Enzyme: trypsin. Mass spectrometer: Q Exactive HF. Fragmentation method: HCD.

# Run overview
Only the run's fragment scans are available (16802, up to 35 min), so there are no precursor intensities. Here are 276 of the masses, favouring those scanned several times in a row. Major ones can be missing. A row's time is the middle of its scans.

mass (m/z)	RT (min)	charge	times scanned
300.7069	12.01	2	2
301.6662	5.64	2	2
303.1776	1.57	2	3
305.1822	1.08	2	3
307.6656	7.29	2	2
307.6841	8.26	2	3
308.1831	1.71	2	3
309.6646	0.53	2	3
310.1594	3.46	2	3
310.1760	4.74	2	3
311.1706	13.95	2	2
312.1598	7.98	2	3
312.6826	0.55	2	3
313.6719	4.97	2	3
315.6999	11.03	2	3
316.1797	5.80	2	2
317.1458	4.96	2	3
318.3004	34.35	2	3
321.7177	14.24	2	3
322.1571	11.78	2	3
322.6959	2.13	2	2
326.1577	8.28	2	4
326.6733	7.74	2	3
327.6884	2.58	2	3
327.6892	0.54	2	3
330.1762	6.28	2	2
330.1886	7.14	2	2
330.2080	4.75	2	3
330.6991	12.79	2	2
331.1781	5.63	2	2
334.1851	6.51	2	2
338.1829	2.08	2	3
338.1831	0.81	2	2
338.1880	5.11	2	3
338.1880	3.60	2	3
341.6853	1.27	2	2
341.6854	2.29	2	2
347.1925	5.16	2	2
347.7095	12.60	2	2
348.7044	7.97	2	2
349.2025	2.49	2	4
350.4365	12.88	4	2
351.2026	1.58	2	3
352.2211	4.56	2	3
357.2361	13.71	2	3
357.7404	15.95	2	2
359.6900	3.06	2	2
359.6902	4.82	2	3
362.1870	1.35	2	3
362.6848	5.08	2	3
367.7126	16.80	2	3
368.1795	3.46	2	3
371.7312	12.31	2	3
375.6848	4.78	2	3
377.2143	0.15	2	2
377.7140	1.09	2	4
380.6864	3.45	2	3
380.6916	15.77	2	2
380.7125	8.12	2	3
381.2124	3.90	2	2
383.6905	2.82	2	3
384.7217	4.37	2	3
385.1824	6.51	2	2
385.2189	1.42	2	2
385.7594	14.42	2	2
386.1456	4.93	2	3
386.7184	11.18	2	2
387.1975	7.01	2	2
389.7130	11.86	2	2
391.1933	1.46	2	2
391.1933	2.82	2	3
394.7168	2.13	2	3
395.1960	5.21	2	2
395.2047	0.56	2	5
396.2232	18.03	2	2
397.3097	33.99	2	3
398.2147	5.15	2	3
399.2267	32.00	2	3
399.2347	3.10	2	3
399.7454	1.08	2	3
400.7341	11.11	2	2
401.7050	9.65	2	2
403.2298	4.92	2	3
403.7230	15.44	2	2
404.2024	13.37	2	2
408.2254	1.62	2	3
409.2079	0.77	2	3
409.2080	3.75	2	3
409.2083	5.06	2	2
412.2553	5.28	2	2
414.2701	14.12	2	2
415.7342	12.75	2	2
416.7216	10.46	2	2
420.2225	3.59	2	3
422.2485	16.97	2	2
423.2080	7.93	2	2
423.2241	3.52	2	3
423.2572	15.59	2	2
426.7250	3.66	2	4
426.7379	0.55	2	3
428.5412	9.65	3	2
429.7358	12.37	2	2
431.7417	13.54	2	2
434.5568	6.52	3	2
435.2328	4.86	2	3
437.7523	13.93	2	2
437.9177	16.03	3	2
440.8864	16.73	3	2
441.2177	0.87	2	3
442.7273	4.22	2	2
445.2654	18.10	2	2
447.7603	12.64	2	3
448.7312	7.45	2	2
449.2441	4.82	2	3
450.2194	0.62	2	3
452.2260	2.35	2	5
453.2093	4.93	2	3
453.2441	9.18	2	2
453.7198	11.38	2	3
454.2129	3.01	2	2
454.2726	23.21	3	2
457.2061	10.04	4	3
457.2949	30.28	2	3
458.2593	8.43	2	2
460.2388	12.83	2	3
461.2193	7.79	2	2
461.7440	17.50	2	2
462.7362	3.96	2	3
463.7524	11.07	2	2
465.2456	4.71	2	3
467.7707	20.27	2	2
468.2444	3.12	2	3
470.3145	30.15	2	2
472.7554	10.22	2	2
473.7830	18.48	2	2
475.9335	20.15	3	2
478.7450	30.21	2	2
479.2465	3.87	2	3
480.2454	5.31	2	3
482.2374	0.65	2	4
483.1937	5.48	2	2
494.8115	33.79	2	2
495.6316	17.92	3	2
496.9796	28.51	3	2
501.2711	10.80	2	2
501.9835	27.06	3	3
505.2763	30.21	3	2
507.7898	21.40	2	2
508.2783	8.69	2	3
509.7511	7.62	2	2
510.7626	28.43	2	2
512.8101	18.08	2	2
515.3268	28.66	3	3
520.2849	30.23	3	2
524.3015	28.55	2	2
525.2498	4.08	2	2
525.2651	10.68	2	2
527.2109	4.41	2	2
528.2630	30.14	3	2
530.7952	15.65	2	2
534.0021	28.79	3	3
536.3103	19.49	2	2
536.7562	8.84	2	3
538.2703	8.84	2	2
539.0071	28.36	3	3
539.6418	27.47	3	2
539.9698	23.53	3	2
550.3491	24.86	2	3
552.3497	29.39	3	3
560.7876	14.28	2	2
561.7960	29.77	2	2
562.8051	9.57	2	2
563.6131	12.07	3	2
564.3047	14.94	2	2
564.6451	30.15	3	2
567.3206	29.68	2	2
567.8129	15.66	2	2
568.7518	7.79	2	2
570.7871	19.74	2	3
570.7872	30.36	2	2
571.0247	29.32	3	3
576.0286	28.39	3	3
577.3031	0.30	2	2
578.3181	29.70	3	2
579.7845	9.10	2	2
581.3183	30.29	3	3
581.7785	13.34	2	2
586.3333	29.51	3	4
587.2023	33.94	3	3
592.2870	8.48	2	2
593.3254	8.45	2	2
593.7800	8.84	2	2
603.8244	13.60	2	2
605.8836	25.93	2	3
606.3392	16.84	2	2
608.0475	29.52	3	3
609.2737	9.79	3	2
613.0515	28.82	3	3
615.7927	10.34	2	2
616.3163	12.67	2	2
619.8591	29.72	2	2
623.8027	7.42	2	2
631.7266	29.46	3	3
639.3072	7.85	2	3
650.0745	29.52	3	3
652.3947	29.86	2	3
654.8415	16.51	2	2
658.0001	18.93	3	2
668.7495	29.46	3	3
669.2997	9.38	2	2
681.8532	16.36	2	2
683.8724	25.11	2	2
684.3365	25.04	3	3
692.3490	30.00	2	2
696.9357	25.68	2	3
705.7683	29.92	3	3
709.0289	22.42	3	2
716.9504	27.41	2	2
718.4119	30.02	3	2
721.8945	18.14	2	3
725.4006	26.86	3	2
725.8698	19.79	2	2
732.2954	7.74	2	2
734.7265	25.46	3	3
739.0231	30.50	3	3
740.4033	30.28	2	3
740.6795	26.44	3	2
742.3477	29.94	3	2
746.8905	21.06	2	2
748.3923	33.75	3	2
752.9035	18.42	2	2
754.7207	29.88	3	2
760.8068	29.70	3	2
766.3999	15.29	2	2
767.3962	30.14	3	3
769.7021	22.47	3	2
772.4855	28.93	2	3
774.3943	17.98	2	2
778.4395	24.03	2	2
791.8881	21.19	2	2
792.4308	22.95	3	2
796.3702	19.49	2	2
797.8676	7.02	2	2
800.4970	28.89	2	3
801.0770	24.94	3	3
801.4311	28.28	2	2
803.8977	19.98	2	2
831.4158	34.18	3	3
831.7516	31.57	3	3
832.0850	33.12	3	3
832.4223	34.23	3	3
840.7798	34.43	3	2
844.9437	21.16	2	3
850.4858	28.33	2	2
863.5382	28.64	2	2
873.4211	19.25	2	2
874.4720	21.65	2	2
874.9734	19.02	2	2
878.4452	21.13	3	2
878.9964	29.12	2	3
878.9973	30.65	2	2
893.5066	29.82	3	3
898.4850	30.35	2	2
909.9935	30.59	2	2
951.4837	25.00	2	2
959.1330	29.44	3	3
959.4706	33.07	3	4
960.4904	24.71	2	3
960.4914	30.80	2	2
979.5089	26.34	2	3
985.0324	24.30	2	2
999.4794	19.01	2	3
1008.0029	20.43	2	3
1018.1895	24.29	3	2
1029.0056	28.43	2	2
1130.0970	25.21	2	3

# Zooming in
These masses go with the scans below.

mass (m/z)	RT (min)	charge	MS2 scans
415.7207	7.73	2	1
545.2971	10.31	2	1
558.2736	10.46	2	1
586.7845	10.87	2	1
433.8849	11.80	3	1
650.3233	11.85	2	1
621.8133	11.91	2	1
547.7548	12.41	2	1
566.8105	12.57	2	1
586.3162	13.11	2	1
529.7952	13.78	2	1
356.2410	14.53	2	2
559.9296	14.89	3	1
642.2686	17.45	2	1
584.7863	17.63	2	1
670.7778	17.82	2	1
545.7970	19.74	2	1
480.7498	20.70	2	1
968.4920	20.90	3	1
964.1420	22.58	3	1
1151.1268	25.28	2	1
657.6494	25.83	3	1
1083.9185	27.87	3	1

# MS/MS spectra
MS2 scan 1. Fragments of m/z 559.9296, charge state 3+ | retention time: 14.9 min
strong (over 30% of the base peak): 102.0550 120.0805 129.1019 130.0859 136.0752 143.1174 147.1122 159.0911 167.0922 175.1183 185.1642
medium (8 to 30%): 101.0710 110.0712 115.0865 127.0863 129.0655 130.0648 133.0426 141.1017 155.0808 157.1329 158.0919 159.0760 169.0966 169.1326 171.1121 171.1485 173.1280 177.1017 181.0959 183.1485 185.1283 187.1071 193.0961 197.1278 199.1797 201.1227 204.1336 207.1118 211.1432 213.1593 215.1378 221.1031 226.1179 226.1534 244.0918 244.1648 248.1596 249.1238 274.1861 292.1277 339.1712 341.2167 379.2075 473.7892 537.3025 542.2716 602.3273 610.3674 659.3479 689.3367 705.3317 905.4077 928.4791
Match: LAH(cam)YYPGC(cam)GPAWTK, 40%; or (cam)-LAHYYPGC(cam)GPAWTK, 35%
Fragment matches (first sequence):
ion	m/z
imm(H)	110.0712
y1-H2O	129.1019
y1-NH3	130.0859
imm(C(cam))	133.0426
imm(Y)	136.0752
y1	147.1122
a2	157.1329
imm(W)	159.0911
b2	185.1283
internal GPA	226.1179
y2	248.1596
b3	379.2075
b4	542.2716
y5	602.3273
y6	659.3479
b5	705.3317

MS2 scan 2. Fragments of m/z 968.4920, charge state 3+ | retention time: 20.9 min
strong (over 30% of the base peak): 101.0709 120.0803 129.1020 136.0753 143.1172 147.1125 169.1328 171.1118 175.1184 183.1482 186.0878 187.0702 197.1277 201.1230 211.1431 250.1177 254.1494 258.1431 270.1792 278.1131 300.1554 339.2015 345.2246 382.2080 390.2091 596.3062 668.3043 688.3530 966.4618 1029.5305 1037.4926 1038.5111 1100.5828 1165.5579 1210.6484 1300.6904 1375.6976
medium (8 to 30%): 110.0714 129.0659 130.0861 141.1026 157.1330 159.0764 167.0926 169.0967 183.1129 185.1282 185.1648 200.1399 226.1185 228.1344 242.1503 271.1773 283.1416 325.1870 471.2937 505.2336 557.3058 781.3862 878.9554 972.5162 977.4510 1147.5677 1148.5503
Match: VAVFSTGDELQPVGQPLQAGQIYDTNR, 90%
Fragment matches:
ion	m/z
imm(Q)	101.0709
imm(F)	120.0803
imm(Y)	136.0753
a2	143.1172
b2	171.1118
y1	175.1184
internal PVG	254.1494
b3	270.1792
internal GQP	283.1416
internal QPV	325.1870
internal LQP	339.2015
internal QPVG	382.2080
y3	390.2091
y4	505.2336
y5	668.3043
y12++	688.3530
y6	781.3862
y16++	878.9554
y8	966.4618
y9	1037.4926
b11	1147.5677
y10-NH3	1148.5503
y10	1165.5579
y12	1375.6976

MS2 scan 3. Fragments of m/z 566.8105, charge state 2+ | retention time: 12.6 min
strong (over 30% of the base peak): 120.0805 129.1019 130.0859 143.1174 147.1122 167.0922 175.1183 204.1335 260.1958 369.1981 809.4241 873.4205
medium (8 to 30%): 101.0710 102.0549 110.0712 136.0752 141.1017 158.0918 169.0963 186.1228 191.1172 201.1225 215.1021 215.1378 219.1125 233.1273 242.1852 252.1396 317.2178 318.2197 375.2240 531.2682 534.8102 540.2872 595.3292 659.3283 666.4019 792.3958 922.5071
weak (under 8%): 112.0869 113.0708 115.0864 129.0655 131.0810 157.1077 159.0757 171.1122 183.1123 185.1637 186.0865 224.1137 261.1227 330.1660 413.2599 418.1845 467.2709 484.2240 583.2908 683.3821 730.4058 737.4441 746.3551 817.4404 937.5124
Match: RNM(ox)IQVDLK, 99%
Fragment matches:
ion	m/z
imm(Q)	101.0710
imm(R-NH3)	112.0869
y1-H2O	129.1019
y1-NH3	130.0859
y1	147.1122
y2-H2O	242.1852
y2	260.1958
b5++	330.1660
y3	375.2240
b3	418.1845
b4-CH4SO	467.2709
b4	531.2682
p-CH4SO++	534.8102
b5-CH4SO	595.3292
b5	659.3283
b7-CH4SO	809.4241
b7	873.4205
b8-CH4SO	922.5071

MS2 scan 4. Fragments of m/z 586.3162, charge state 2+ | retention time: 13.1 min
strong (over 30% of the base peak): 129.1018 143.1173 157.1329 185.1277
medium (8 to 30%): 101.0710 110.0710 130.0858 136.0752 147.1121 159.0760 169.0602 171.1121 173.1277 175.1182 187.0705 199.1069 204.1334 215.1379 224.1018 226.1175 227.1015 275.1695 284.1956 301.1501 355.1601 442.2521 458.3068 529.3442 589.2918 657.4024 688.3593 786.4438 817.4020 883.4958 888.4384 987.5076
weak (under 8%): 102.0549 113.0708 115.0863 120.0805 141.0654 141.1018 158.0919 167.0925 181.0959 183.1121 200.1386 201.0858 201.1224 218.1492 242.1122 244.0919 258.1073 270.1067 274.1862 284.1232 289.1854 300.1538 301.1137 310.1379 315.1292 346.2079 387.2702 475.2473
Match: AIVAEVNE(cam)AAK, 75%
Fragment matches:
ion	m/z
imm(E)	102.0549
y1-H2O	129.1018
y1-NH3	130.0858
y1	147.1121
a2	157.1329
b2	185.1277
y2-H2O	200.1386
y2-NH3	201.1224
y2	218.1492
b3	284.1956
y3	289.1854
internal VAE	300.1538
y4	475.2473
y5	589.2918
y6	688.3593
y7	817.4020
y8	888.4384
y9	987.5076

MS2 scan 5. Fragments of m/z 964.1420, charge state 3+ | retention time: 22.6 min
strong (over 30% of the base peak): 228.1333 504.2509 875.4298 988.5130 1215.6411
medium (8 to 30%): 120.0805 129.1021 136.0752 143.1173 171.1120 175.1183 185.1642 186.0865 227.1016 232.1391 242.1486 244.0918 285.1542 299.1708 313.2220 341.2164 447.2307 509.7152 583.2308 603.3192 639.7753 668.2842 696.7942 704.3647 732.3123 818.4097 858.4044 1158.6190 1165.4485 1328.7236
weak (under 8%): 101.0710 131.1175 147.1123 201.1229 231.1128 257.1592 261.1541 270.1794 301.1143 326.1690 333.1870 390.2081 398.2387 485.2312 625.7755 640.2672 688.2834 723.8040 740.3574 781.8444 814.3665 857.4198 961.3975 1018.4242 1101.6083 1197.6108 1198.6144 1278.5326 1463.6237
Match: IQGGEGSNAM(ox)GM(ox)IGGAVIGGLLGNTVGGGTGR, 99%
Fragment matches:
ion	m/z
imm(Q)	101.0710
internal IG-CO	143.1173
internal IG	171.1120
y1	175.1183
internal QG	186.0865
internal TV	201.1229
internal IGG	228.1333
y2	232.1391
b2	242.1486
internal GGE	244.0918
internal VIG	270.1794
internal LGN	285.1542
b3	299.1708
internal GGEG	301.1143
y3	333.1870
internal GAVI	341.2164
y4	390.2081
internal LLGN	398.2387
y5	447.2307
b5	485.2312
y6	504.2509
y7	603.3192
y8	704.3647
b9	814.3665
y9	818.4097
y10-H2O	857.4198
y10-NH3	858.4044
y10	875.4298
b10	961.3975
y11	988.5130
b11	1018.4242
y13	1158.6190
b12	1165.4485
y14-NH3	1198.6144
y14	1215.6411
b13	1278.5326
y15	1328.7236
b16	1463.6237

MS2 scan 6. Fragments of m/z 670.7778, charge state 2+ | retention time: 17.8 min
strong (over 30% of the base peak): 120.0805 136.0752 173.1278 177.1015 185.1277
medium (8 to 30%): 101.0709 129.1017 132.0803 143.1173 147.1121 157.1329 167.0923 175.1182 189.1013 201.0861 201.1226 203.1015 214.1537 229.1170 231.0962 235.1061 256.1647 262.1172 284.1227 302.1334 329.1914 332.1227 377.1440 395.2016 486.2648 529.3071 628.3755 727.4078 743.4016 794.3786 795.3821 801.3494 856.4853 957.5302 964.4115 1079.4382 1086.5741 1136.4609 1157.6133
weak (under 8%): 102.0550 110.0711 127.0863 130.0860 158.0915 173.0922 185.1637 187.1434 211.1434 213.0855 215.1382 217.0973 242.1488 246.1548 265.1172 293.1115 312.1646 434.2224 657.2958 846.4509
Match: (cam)-FGDYGSFDYGR, 85%
Fragment matches:
ion	m/z
imm(F)	120.0805
imm(Y)	136.0752
y1-NH3	158.0915
y1	175.1182
a1	177.1015
b2	262.1172
b3	377.1440
y3	395.2016
y5	657.2958
y7	801.3494
y8	964.4115
y9	1079.4382
y10	1136.4609

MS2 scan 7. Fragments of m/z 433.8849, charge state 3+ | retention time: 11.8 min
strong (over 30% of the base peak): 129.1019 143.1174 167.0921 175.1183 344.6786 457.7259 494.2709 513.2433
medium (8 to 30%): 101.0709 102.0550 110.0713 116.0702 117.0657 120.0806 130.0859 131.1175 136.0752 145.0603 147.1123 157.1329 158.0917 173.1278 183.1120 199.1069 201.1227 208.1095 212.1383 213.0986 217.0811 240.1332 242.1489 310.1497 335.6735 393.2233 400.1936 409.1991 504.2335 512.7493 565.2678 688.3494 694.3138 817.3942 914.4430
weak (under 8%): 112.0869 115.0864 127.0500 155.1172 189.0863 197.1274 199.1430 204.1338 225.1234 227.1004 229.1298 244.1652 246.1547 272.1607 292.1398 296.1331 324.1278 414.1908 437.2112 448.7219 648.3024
Match: GSLQPEH(cam)TFAR, 90%
Fragment matches:
ion	m/z
imm(Q)	101.0709
imm(E)	102.0550
imm(H)	110.0713
imm(R-NH3)	112.0869
a2	117.0657
imm(F)	120.0806
b2-H2O	127.0500
b2	145.0603
y1-NH3	158.0917
internal SL-CO	173.1278
y1	175.1183
internal SL-H2O	183.1120
internal PE-CO	199.1069
internal SL	201.1227
internal PE	227.1004
y2-NH3	229.1298
b3-H2O	240.1332
internal LQ	242.1489
y2	246.1547
internal H(cam)T	296.1331
internal EH(cam)	324.1278
y5-H2O++	335.6735
y5++	344.6786
y3	393.2233
y6-H2O++	400.1936
y6++	409.1991
y7-H2O++	448.7219
y7++	457.7259
y4	494.2709
y8-H2O++	512.7493
y8-NH3++	513.2433
y5	688.3494
y6	817.3942
y7	914.4430

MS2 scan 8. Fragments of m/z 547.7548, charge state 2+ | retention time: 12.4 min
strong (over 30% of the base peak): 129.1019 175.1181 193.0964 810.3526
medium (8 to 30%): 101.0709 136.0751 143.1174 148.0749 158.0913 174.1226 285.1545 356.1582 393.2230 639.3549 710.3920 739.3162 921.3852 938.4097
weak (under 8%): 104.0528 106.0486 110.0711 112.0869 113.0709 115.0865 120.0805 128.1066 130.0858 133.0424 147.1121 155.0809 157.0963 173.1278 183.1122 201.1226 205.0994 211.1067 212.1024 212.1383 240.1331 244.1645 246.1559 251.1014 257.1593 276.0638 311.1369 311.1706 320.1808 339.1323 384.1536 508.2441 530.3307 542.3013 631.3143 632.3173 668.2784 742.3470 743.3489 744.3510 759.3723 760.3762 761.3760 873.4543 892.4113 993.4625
Match: (cam)-VQAAC(cam)DFAR, 90%
Fragment matches:
ion	m/z
imm(Q)	101.0709
imm(R-NH3)	112.0869
imm(F)	120.0805
a1	129.1019
imm(C(cam))	133.0424
b1	157.0963
y1-NH3	158.0913
y1	175.1181
y2	246.1559
a2	257.1593
internal C(cam)D	276.0638
b2	285.1545
y3	393.2230
y4	508.2441
y5	668.2784
y6	739.3162
y7	810.3526
y8-NH3	921.3852
y8	938.4097

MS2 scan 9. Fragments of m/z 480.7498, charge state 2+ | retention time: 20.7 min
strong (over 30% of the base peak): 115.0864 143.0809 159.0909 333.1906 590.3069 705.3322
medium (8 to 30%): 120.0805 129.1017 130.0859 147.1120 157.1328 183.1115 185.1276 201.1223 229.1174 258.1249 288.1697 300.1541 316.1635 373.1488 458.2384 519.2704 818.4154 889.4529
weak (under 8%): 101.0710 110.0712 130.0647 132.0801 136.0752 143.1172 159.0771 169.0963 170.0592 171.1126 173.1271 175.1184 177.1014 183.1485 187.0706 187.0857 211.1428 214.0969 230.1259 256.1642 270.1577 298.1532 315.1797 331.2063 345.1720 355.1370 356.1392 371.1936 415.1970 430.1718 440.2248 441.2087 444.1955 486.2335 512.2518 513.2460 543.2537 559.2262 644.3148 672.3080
Match: AALDAWWK, 65%; or AAIDAWWK, 35%
Fragment matches (first sequence):
ion	m/z
a2	115.0864
y1-H2O	129.1017
y1-NH3	130.0859
b2	143.0809
y1	147.1120
internal AL-CO	157.1328
internal DA-CO	159.0771
imm(W)	159.0909
internal AL	185.1276
internal DA	187.0706
internal LD-CO	201.1223
internal LD	229.1174
internal AW-CO	230.1259
b3	256.1642
internal AW	258.1249
internal ALD	300.1541
y2-H2O	315.1797
y2-NH3	316.1635
y2	333.1906
b4	371.1936
internal DAW	373.1488
internal LDAW	486.2335
y3	519.2704
internal DAWW	559.2262
y4	590.3069
y5	705.3322
y6	818.4154
y7	889.4529

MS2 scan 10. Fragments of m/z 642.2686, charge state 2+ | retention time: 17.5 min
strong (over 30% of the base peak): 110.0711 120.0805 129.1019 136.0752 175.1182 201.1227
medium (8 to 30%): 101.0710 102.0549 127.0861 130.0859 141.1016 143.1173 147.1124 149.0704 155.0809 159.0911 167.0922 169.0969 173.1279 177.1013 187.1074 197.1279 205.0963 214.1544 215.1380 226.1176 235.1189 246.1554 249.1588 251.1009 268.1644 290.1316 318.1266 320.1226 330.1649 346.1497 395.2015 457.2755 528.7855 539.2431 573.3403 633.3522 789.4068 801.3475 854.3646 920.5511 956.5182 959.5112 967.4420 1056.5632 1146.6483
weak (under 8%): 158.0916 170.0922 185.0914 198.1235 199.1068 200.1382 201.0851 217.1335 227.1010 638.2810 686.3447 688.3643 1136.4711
Compared with scan 6, the neutral mass is about 57.02 Da lighter. Recurring here: that scan's y1, y3 and y7. Shifted by that mass: that scan's b2 to 205.0963, b3 to 320.1226.
Match: FGDYGSFDYGR, 99%
Fragment matches:
ion	m/z
imm(F)	120.0805
imm(Y)	136.0752
y1-NH3	158.0916
y1	175.1182
a2	177.1013
b2	205.0963
b3	320.1226
y3	395.2015
y7	801.3475

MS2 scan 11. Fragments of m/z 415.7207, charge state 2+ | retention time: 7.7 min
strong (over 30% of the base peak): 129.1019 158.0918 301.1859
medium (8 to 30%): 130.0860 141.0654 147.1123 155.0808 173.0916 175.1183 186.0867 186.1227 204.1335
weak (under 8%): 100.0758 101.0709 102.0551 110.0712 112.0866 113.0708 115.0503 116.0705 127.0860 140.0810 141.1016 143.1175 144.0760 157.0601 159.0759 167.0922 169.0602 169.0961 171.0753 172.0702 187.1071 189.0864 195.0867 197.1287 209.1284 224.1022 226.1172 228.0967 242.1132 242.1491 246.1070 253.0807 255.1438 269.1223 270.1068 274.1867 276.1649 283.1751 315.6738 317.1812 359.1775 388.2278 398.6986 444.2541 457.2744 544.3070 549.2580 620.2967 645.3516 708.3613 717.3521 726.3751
Match: NATSGVPGK, 99%
Fragment matches:
ion	m/z
internal PG-CO	127.0860
y1-H2O	129.1019
y1-NH3	130.0860
y1	147.1123
internal PG	155.0808
a2	158.0918
b2-NH3	169.0602
internal TS-H2O	171.0753
internal AT	173.0916
b2	186.0867
y2-H2O	186.1227
y2-NH3	187.1071
internal TS	189.0864
internal VP	197.1287
y2	204.1335
internal TSG-H2O	228.0967
internal TSG	246.1070
b3-H2O	269.1223
b3-NH3	270.1068
y3-H2O	283.1751
y3	301.1859
y5	457.2744
y6	544.3070
y7	645.3516

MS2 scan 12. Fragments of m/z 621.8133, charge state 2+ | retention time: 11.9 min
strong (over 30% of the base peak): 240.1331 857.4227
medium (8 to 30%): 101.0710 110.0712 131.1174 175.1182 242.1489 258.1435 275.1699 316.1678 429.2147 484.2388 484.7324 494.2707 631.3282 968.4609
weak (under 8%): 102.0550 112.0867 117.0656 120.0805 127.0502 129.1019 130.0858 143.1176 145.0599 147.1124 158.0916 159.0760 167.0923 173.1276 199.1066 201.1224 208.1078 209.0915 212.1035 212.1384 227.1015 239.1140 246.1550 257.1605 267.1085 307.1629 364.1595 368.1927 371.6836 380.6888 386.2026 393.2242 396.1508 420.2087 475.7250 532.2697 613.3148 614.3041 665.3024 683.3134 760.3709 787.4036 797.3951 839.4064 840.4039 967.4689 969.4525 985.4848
Against scan 7, the neutral mass is about 57.02 Da lighter. The peaks in common include that scan's b2, y1, y2, y3 and y4. Moved by the same mass, divided by the ion's charge: that scan's y5 to 631.3282, y5++ to 316.1678, y6 to 760.3709, y6++ to 380.6888, y7 to 857.4227.
Match: GSLQPEHTFAR, 99%
Fragment matches:
ion	m/z
imm(Q)	101.0710
imm(E)	102.0550
imm(H)	110.0712
imm(R-NH3)	112.0867
a2	117.0656
imm(F)	120.0805
b2-H2O	127.0502
b2	145.0599
y1-NH3	158.0916
internal SL-CO	173.1276
y1	175.1182
internal PE-CO	199.1066
internal SL	201.1224
internal PE-H2O	209.0915
internal PE	227.1015
internal HT	239.1140
b3-H2O	240.1331
internal LQ	242.1489
y2	246.1550
b3	258.1435
internal EH	267.1085
y5-H2O++	307.1629
y5++	316.1678
internal PEH	364.1595
b4-H2O	368.1927
y6-H2O++	371.6836
y6++	380.6888
b4	386.2026
y3	393.2242
y7-H2O++	420.2087
y7++	429.2147
y8-H2O++	484.2388
y8-NH3++	484.7324
y4	494.2707
y5-H2O	613.3148
y5-NH3	614.3041
y5	631.3282
internal PEHTFA	683.3134
y6	760.3709
y7-H2O	839.4064
y7-NH3	840.4039
y7	857.4227
y8-H2O	967.4689
y8-NH3	968.4609
y8	985.4848

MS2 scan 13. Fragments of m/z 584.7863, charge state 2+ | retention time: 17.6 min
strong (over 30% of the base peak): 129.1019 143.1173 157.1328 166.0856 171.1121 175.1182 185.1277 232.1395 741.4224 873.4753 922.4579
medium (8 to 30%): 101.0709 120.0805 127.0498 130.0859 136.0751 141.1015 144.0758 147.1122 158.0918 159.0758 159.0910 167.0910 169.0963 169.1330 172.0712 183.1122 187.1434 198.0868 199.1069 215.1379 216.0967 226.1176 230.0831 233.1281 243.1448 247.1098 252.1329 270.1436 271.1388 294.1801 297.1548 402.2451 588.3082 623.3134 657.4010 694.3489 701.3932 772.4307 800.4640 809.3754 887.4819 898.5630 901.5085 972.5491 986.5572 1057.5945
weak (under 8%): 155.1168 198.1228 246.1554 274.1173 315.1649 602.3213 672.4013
Match: VM(ox)LDAYLDGR, 99%
Fragment matches:
ion	m/z
imm(Y)	136.0751
y1-NH3	158.0918
y1	175.1182
b2-CH4SO	183.1122
y2	232.1395
b2	247.1098
y5	623.3134
y6	694.3489
y7	809.3754
y8	922.4579

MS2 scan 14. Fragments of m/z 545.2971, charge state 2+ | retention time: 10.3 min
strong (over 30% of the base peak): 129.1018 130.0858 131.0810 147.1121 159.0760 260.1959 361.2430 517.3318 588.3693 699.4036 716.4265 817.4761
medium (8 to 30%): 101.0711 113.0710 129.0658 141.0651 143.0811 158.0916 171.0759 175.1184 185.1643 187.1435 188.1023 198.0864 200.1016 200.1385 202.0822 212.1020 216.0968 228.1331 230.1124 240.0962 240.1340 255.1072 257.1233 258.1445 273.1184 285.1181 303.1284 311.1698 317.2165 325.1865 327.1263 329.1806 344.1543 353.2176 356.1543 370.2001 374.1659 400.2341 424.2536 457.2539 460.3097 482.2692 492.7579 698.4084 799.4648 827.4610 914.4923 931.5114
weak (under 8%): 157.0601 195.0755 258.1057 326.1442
Match: ASNTQAGVTIK, 99%
Fragment matches:
ion	m/z
imm(Q)	101.0711
internal AG	129.0658
y1-H2O	129.1018
y1-NH3	130.0858
a2	131.0810
b2-H2O	141.0651
y1	147.1121
b2	159.0760
internal NT-CO	188.1023
internal NT-H2O	198.0864
internal QA	200.1016
internal SN	202.0822
internal TQ-H2O	212.1020
internal NT	216.0968
internal AGV	228.1331
internal TQ	230.1124
internal GVT-H2O	240.1340
b3-H2O	255.1072
internal QAG	257.1233
internal GVT	258.1445
y2	260.1959
b3	273.1184
internal SNT-H2O	285.1181
internal SNT	303.1284
internal NTQ-H2O	326.1442
internal AGVT	329.1806
internal NTQ	344.1543
b4-H2O	356.1543
y3	361.2430
b4	374.1659
y8-H2O++	400.2341
y9-H2O++	457.2539
y4	460.3097
y5	517.3318
y6	588.3693
y7-NH3	699.4036
y7	716.4265
y8-H2O	799.4648
y8	817.4761
y9-NH3	914.4923
y9	931.5114

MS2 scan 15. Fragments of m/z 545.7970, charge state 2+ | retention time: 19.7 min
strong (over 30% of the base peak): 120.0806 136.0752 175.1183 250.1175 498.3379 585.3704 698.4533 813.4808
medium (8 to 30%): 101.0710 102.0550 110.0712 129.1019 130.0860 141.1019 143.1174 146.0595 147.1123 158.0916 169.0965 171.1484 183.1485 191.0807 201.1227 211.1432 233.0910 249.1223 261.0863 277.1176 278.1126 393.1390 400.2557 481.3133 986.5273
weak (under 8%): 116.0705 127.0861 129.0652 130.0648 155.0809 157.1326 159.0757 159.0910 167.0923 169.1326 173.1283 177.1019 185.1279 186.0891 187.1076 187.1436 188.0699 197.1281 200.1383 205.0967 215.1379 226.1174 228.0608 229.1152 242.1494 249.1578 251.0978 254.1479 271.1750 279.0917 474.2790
Match: NYDLSPLLR, 99%
Fragment matches:
ion	m/z
imm(Y)	136.0752
y1-NH3	158.0916
internal LS-CO	173.1283
y1	175.1183
internal PL-CO	183.1485
internal LS	201.1227
internal PL	211.1432
internal DL	229.1152
a2	250.1175
b2-NH3	261.0863
y2-NH3	271.1750
b2	278.1126
b3	393.1390
y4-NH3	481.3133
y4	498.3379
y5	585.3704
y6	698.4533
y7	813.4808

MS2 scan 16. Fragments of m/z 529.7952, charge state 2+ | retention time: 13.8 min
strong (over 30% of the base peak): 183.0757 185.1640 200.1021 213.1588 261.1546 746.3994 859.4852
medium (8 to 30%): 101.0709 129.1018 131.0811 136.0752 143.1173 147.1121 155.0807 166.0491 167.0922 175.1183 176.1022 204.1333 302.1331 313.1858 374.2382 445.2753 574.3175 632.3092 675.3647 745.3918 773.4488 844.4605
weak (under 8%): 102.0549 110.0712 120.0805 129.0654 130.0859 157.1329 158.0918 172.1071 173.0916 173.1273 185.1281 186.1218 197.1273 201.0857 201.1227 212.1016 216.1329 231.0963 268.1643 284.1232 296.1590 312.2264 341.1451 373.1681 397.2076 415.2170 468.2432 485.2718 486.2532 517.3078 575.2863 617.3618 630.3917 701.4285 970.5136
Match: AQLATEALGGK, 99%
Fragment matches:
ion	m/z
imm(Q)	101.0709
imm(E)	102.0549
y1-H2O	129.1018
y1-NH3	130.0859
y1	147.1121
internal AT-H2O	155.0807
internal LA-CO	157.1329
a2	172.1071
internal AT	173.0916
b2-NH3	183.0757
internal LA	185.1281
y2-H2O	186.1218
b2	200.1021
internal EA	201.0857
y2	204.1333
internal TE	231.0963
y3	261.1546
internal ATE-H2O	284.1232
b3-NH3	296.1590
internal ATE	302.1331
b3	313.1858
internal ATEA	373.1681
y4	374.2382
internal LATE	415.2170
y5	445.2753
b5-NH3	468.2432
b5	485.2718
y6	574.3175
y7	675.3647
y8	746.3994
y9	859.4852
y10-NH3	970.5136

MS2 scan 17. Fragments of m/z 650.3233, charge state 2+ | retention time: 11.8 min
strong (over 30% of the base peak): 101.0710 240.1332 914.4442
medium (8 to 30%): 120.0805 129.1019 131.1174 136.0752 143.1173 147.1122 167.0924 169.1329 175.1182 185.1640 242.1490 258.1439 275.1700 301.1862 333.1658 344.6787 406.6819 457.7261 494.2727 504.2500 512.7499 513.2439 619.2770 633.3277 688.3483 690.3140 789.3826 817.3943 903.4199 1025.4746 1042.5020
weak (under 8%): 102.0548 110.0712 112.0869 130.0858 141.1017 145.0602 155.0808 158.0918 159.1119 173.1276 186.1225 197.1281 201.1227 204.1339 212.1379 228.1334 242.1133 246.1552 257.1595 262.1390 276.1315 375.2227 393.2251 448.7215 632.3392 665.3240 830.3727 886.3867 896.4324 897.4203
Same neutral mass as scan 7, at another charge and at about the same time. Shared peaks include scan 7's y2, y3, y4, y5, y5++, y6, y7 and y7++.
Match: GSLQPEH(cam)TFAR, 75%
Fragment matches:
ion	m/z
imm(Q)	101.0710
imm(E)	102.0548
imm(H)	110.0712
imm(R-NH3)	112.0869
imm(F)	120.0805
b2	145.0602
y1-NH3	158.0918
internal SL-CO	173.1276
y1	175.1182
internal SL	201.1227
b3-H2O	240.1332
internal LQ	242.1490
y2	246.1552
b3	258.1439
y5++	344.6787
y3	393.2251
y7-H2O++	448.7215
y7++	457.7261
y4	494.2727
y8-H2O++	512.7499
y8-NH3++	513.2439
y5	688.3483
y6	817.3943
y7-H2O	896.4324
y7-NH3	897.4203
y7	914.4442
y8-NH3	1025.4746
y8	1042.5020

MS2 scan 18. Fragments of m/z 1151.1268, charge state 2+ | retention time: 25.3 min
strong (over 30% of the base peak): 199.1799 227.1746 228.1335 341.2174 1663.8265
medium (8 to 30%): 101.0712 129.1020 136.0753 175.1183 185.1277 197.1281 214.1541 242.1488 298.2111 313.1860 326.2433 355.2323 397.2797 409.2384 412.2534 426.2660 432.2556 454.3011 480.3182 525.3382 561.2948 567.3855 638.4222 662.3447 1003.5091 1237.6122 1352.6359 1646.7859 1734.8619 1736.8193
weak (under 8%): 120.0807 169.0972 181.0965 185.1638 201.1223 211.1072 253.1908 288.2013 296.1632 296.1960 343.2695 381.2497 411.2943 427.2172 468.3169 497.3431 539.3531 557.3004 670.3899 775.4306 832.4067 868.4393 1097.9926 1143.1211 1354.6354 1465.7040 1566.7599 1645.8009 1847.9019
Match: LIVQLAPTIDSFNNLTEGSLR, 99%
Fragment matches:
ion	m/z
imm(Q)	101.0712
imm(F)	120.0807
internal AP	169.0972
y1	175.1183
internal LA	185.1277
a2	199.1799
internal SL	201.1223
internal QL-CO	214.1541
b2	227.1746
internal VQ	228.1335
internal QL	242.1488
y2	288.2013
internal QLA	313.1860
b3	326.2433
internal IVQ	341.2174
internal VQLA	412.2534
internal PTID	427.2172
y4	432.2556
b4	454.3011
y5	561.2948
b5	567.3855
b6	638.4222
y6	662.3447
y7	775.4306
y15++	832.4067
y9	1003.5091
y11	1237.6122
y12	1352.6359
y13	1465.7040
y14	1566.7599
y15-H2O	1645.8009
y15-NH3	1646.7859
y15	1663.8265
y16	1734.8619

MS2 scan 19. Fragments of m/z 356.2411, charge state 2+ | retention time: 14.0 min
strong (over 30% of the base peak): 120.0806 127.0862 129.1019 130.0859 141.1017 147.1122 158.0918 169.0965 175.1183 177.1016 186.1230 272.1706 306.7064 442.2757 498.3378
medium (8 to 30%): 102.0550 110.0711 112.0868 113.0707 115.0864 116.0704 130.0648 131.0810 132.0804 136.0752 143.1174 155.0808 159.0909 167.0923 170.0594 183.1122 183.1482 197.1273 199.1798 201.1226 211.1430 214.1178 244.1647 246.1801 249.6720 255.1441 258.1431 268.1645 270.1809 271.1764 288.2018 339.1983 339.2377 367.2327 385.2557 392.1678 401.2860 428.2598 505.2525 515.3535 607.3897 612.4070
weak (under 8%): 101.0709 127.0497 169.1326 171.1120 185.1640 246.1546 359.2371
Match: VPGLVVK, 95%
Fragment matches:
ion	m/z
y1-H2O	129.1019
y1-NH3	130.0859
y1	147.1122
a2	169.1326
b2	197.1273
y2	246.1801
y6++	306.7064
a4	339.2377
b4	367.2327
y5	515.3535
y6	612.4070

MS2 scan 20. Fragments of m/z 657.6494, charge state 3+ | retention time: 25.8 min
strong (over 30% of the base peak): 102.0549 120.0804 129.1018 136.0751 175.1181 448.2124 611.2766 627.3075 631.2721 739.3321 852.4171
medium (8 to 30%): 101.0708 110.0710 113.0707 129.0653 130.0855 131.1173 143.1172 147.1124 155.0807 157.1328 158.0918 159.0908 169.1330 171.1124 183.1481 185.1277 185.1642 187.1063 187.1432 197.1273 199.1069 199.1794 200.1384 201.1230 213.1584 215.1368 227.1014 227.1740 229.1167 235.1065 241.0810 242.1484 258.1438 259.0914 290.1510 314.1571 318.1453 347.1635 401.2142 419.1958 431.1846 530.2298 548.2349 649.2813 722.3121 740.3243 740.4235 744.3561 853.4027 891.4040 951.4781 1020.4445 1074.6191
Match: (cam)-M(ox)LTETLEEVLQYTGDR, 70%
Fragment matches:
ion	m/z
imm(Q)	101.0708
imm(E)	102.0549
imm(Y)	136.0751
y1-NH3	158.0918
y1	175.1181
internal VL-CO	185.1642
internal LT-CO	187.1432
internal LT-H2O	197.1273
internal EV-CO	201.1230
internal VL	213.1584
internal LT	215.1368
internal EV	229.1167
internal EE-H2O	241.0810
internal LQ	242.1484
internal EE	259.0914
a2	290.1510
b2	318.1453
y3	347.1635
b3	419.1958
y4-NH3	431.1846
y4	448.2124
b4-H2O	530.2298
b4	548.2349
y5	611.2766
b5-H2O	631.2721
b5	649.2813
y6-NH3	722.3121
y6	739.3321
b6-H2O	744.3561
y7	852.4171
b7	891.4040
y8	951.4781
b8	1020.4445

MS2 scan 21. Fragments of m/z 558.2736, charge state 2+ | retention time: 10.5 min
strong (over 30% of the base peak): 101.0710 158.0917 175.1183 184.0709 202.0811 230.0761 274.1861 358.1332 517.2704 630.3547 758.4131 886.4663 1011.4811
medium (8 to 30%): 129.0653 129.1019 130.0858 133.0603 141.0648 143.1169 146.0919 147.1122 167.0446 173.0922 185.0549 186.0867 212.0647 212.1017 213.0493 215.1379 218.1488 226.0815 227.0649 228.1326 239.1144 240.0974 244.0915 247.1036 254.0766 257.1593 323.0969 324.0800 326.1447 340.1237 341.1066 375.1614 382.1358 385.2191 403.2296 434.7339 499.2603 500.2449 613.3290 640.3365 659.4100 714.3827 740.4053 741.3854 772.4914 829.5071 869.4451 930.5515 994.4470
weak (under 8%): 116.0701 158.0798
Match: NDQQLNEVR, 99%
Fragment matches:
ion	m/z
imm(Q)	101.0710
y1-NH3	158.0917
y1	175.1183
a2	202.0811
b2-H2O	212.0647
b2-NH3	213.0493
internal LN	228.1326
b2	230.0761
internal DQ	244.0915
y2-NH3	257.1593
y2	274.1861
b3-H2O	340.1237
b3-NH3	341.1066
b3	358.1332
y3-H2O	385.2191
y3	403.2296
y7-H2O++	434.7339
y4-H2O	499.2603
y4-NH3	500.2449
y4	517.2704
y5-NH3	613.3290
y5	630.3547
y6-H2O	740.4053
y6-NH3	741.3854
y6	758.4131
y7-NH3	869.4451
y7	886.4663

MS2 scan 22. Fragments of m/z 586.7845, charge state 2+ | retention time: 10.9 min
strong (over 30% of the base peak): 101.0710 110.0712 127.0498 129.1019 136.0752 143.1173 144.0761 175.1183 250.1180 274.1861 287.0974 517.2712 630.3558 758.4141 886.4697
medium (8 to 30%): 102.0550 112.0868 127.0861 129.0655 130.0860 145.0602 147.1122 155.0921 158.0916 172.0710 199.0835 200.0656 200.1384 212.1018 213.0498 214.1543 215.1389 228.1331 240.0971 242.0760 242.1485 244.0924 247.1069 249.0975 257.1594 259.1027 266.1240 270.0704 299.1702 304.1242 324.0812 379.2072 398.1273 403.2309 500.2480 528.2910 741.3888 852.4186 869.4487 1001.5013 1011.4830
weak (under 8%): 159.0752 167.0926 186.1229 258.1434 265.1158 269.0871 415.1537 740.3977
Relative to scan 21, this peptide measures about 57.02 Da heavier. Recurring here: that scan's y1, y2, y3, y4, y5, y6 and y7. Moved by the same mass: that scan's b2 to 287.0974, b3 to 415.1537.
Match: (cam)-NDQQLNEVR, 90%
Fragment matches:
ion	m/z
imm(Q)	101.0710
imm(E)	102.0550
imm(R-NH3)	112.0868
a1	144.0761
y1-NH3	158.0916
b1	172.0710
y1	175.1183
internal LN-CO	200.1384
internal QL-CO	214.1543
internal LN	228.1331
internal QL	242.1485
internal DQ	244.0924
y2-NH3	257.1594
a2	259.1027
b2-H2O	269.0871
b2-NH3	270.0704
y2	274.1861
b2	287.0974
b3-NH3	398.1273
y3	403.2309
b3	415.1537
y4-NH3	500.2480
y4	517.2712
y5	630.3558
y6-H2O	740.3977
y6-NH3	741.3888
y6	758.4141
y7-NH3	869.4487
y7	886.4697
y8	1001.5013

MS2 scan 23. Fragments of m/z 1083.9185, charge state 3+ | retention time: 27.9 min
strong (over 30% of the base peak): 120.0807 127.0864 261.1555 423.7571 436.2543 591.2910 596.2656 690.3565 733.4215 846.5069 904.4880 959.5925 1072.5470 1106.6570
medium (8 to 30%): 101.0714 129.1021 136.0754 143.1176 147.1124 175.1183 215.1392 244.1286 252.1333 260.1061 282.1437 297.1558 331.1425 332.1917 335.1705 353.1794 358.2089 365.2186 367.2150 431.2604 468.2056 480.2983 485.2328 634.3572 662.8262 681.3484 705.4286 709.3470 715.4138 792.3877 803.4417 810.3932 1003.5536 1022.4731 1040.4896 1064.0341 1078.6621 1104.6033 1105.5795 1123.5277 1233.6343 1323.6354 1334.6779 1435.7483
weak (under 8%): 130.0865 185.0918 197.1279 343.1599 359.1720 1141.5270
Match: unassigned

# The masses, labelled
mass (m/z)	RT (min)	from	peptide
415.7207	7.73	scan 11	NATSGVPGK
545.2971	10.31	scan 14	ASNTQAGVTIK
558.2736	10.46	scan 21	NDQQLNEVR
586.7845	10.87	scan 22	(cam)-NDQQLNEVR
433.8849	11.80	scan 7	GSLQPEH(cam)TFAR
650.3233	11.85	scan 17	GSLQPEH(cam)TFAR (uncertain)
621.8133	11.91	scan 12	GSLQPEHTFAR
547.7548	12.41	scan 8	(cam)-VQAAC(cam)DFAR
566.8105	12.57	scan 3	RNM(ox)IQVDLK
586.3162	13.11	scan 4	AIVAEVNE(cam)AAK (uncertain)
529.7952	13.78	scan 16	AQLATEALGGK
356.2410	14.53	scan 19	VPGLVVK
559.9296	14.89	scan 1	LAH(cam)YYPGC(cam)GPAWTK (only a guess)
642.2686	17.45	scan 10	FGDYGSFDYGR
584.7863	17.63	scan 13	VM(ox)LDAYLDGR
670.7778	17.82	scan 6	(cam)-FGDYGSFDYGR
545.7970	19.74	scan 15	NYDLSPLLR
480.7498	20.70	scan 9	AALDAWWK (I or L uncertain)
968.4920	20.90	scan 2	VAVFSTGDELQPVGQPLQAGQIYDTNR
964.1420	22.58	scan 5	IQGGEGSNAM(ox)GM(ox)IGGAVIGGLLGNTVGGGTGR
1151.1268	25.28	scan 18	LIVQLAPTIDSFNNLTEGSLR
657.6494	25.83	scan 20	(cam)-M(ox)LTETLEEVLQYTGDR (uncertain)
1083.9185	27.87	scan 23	no label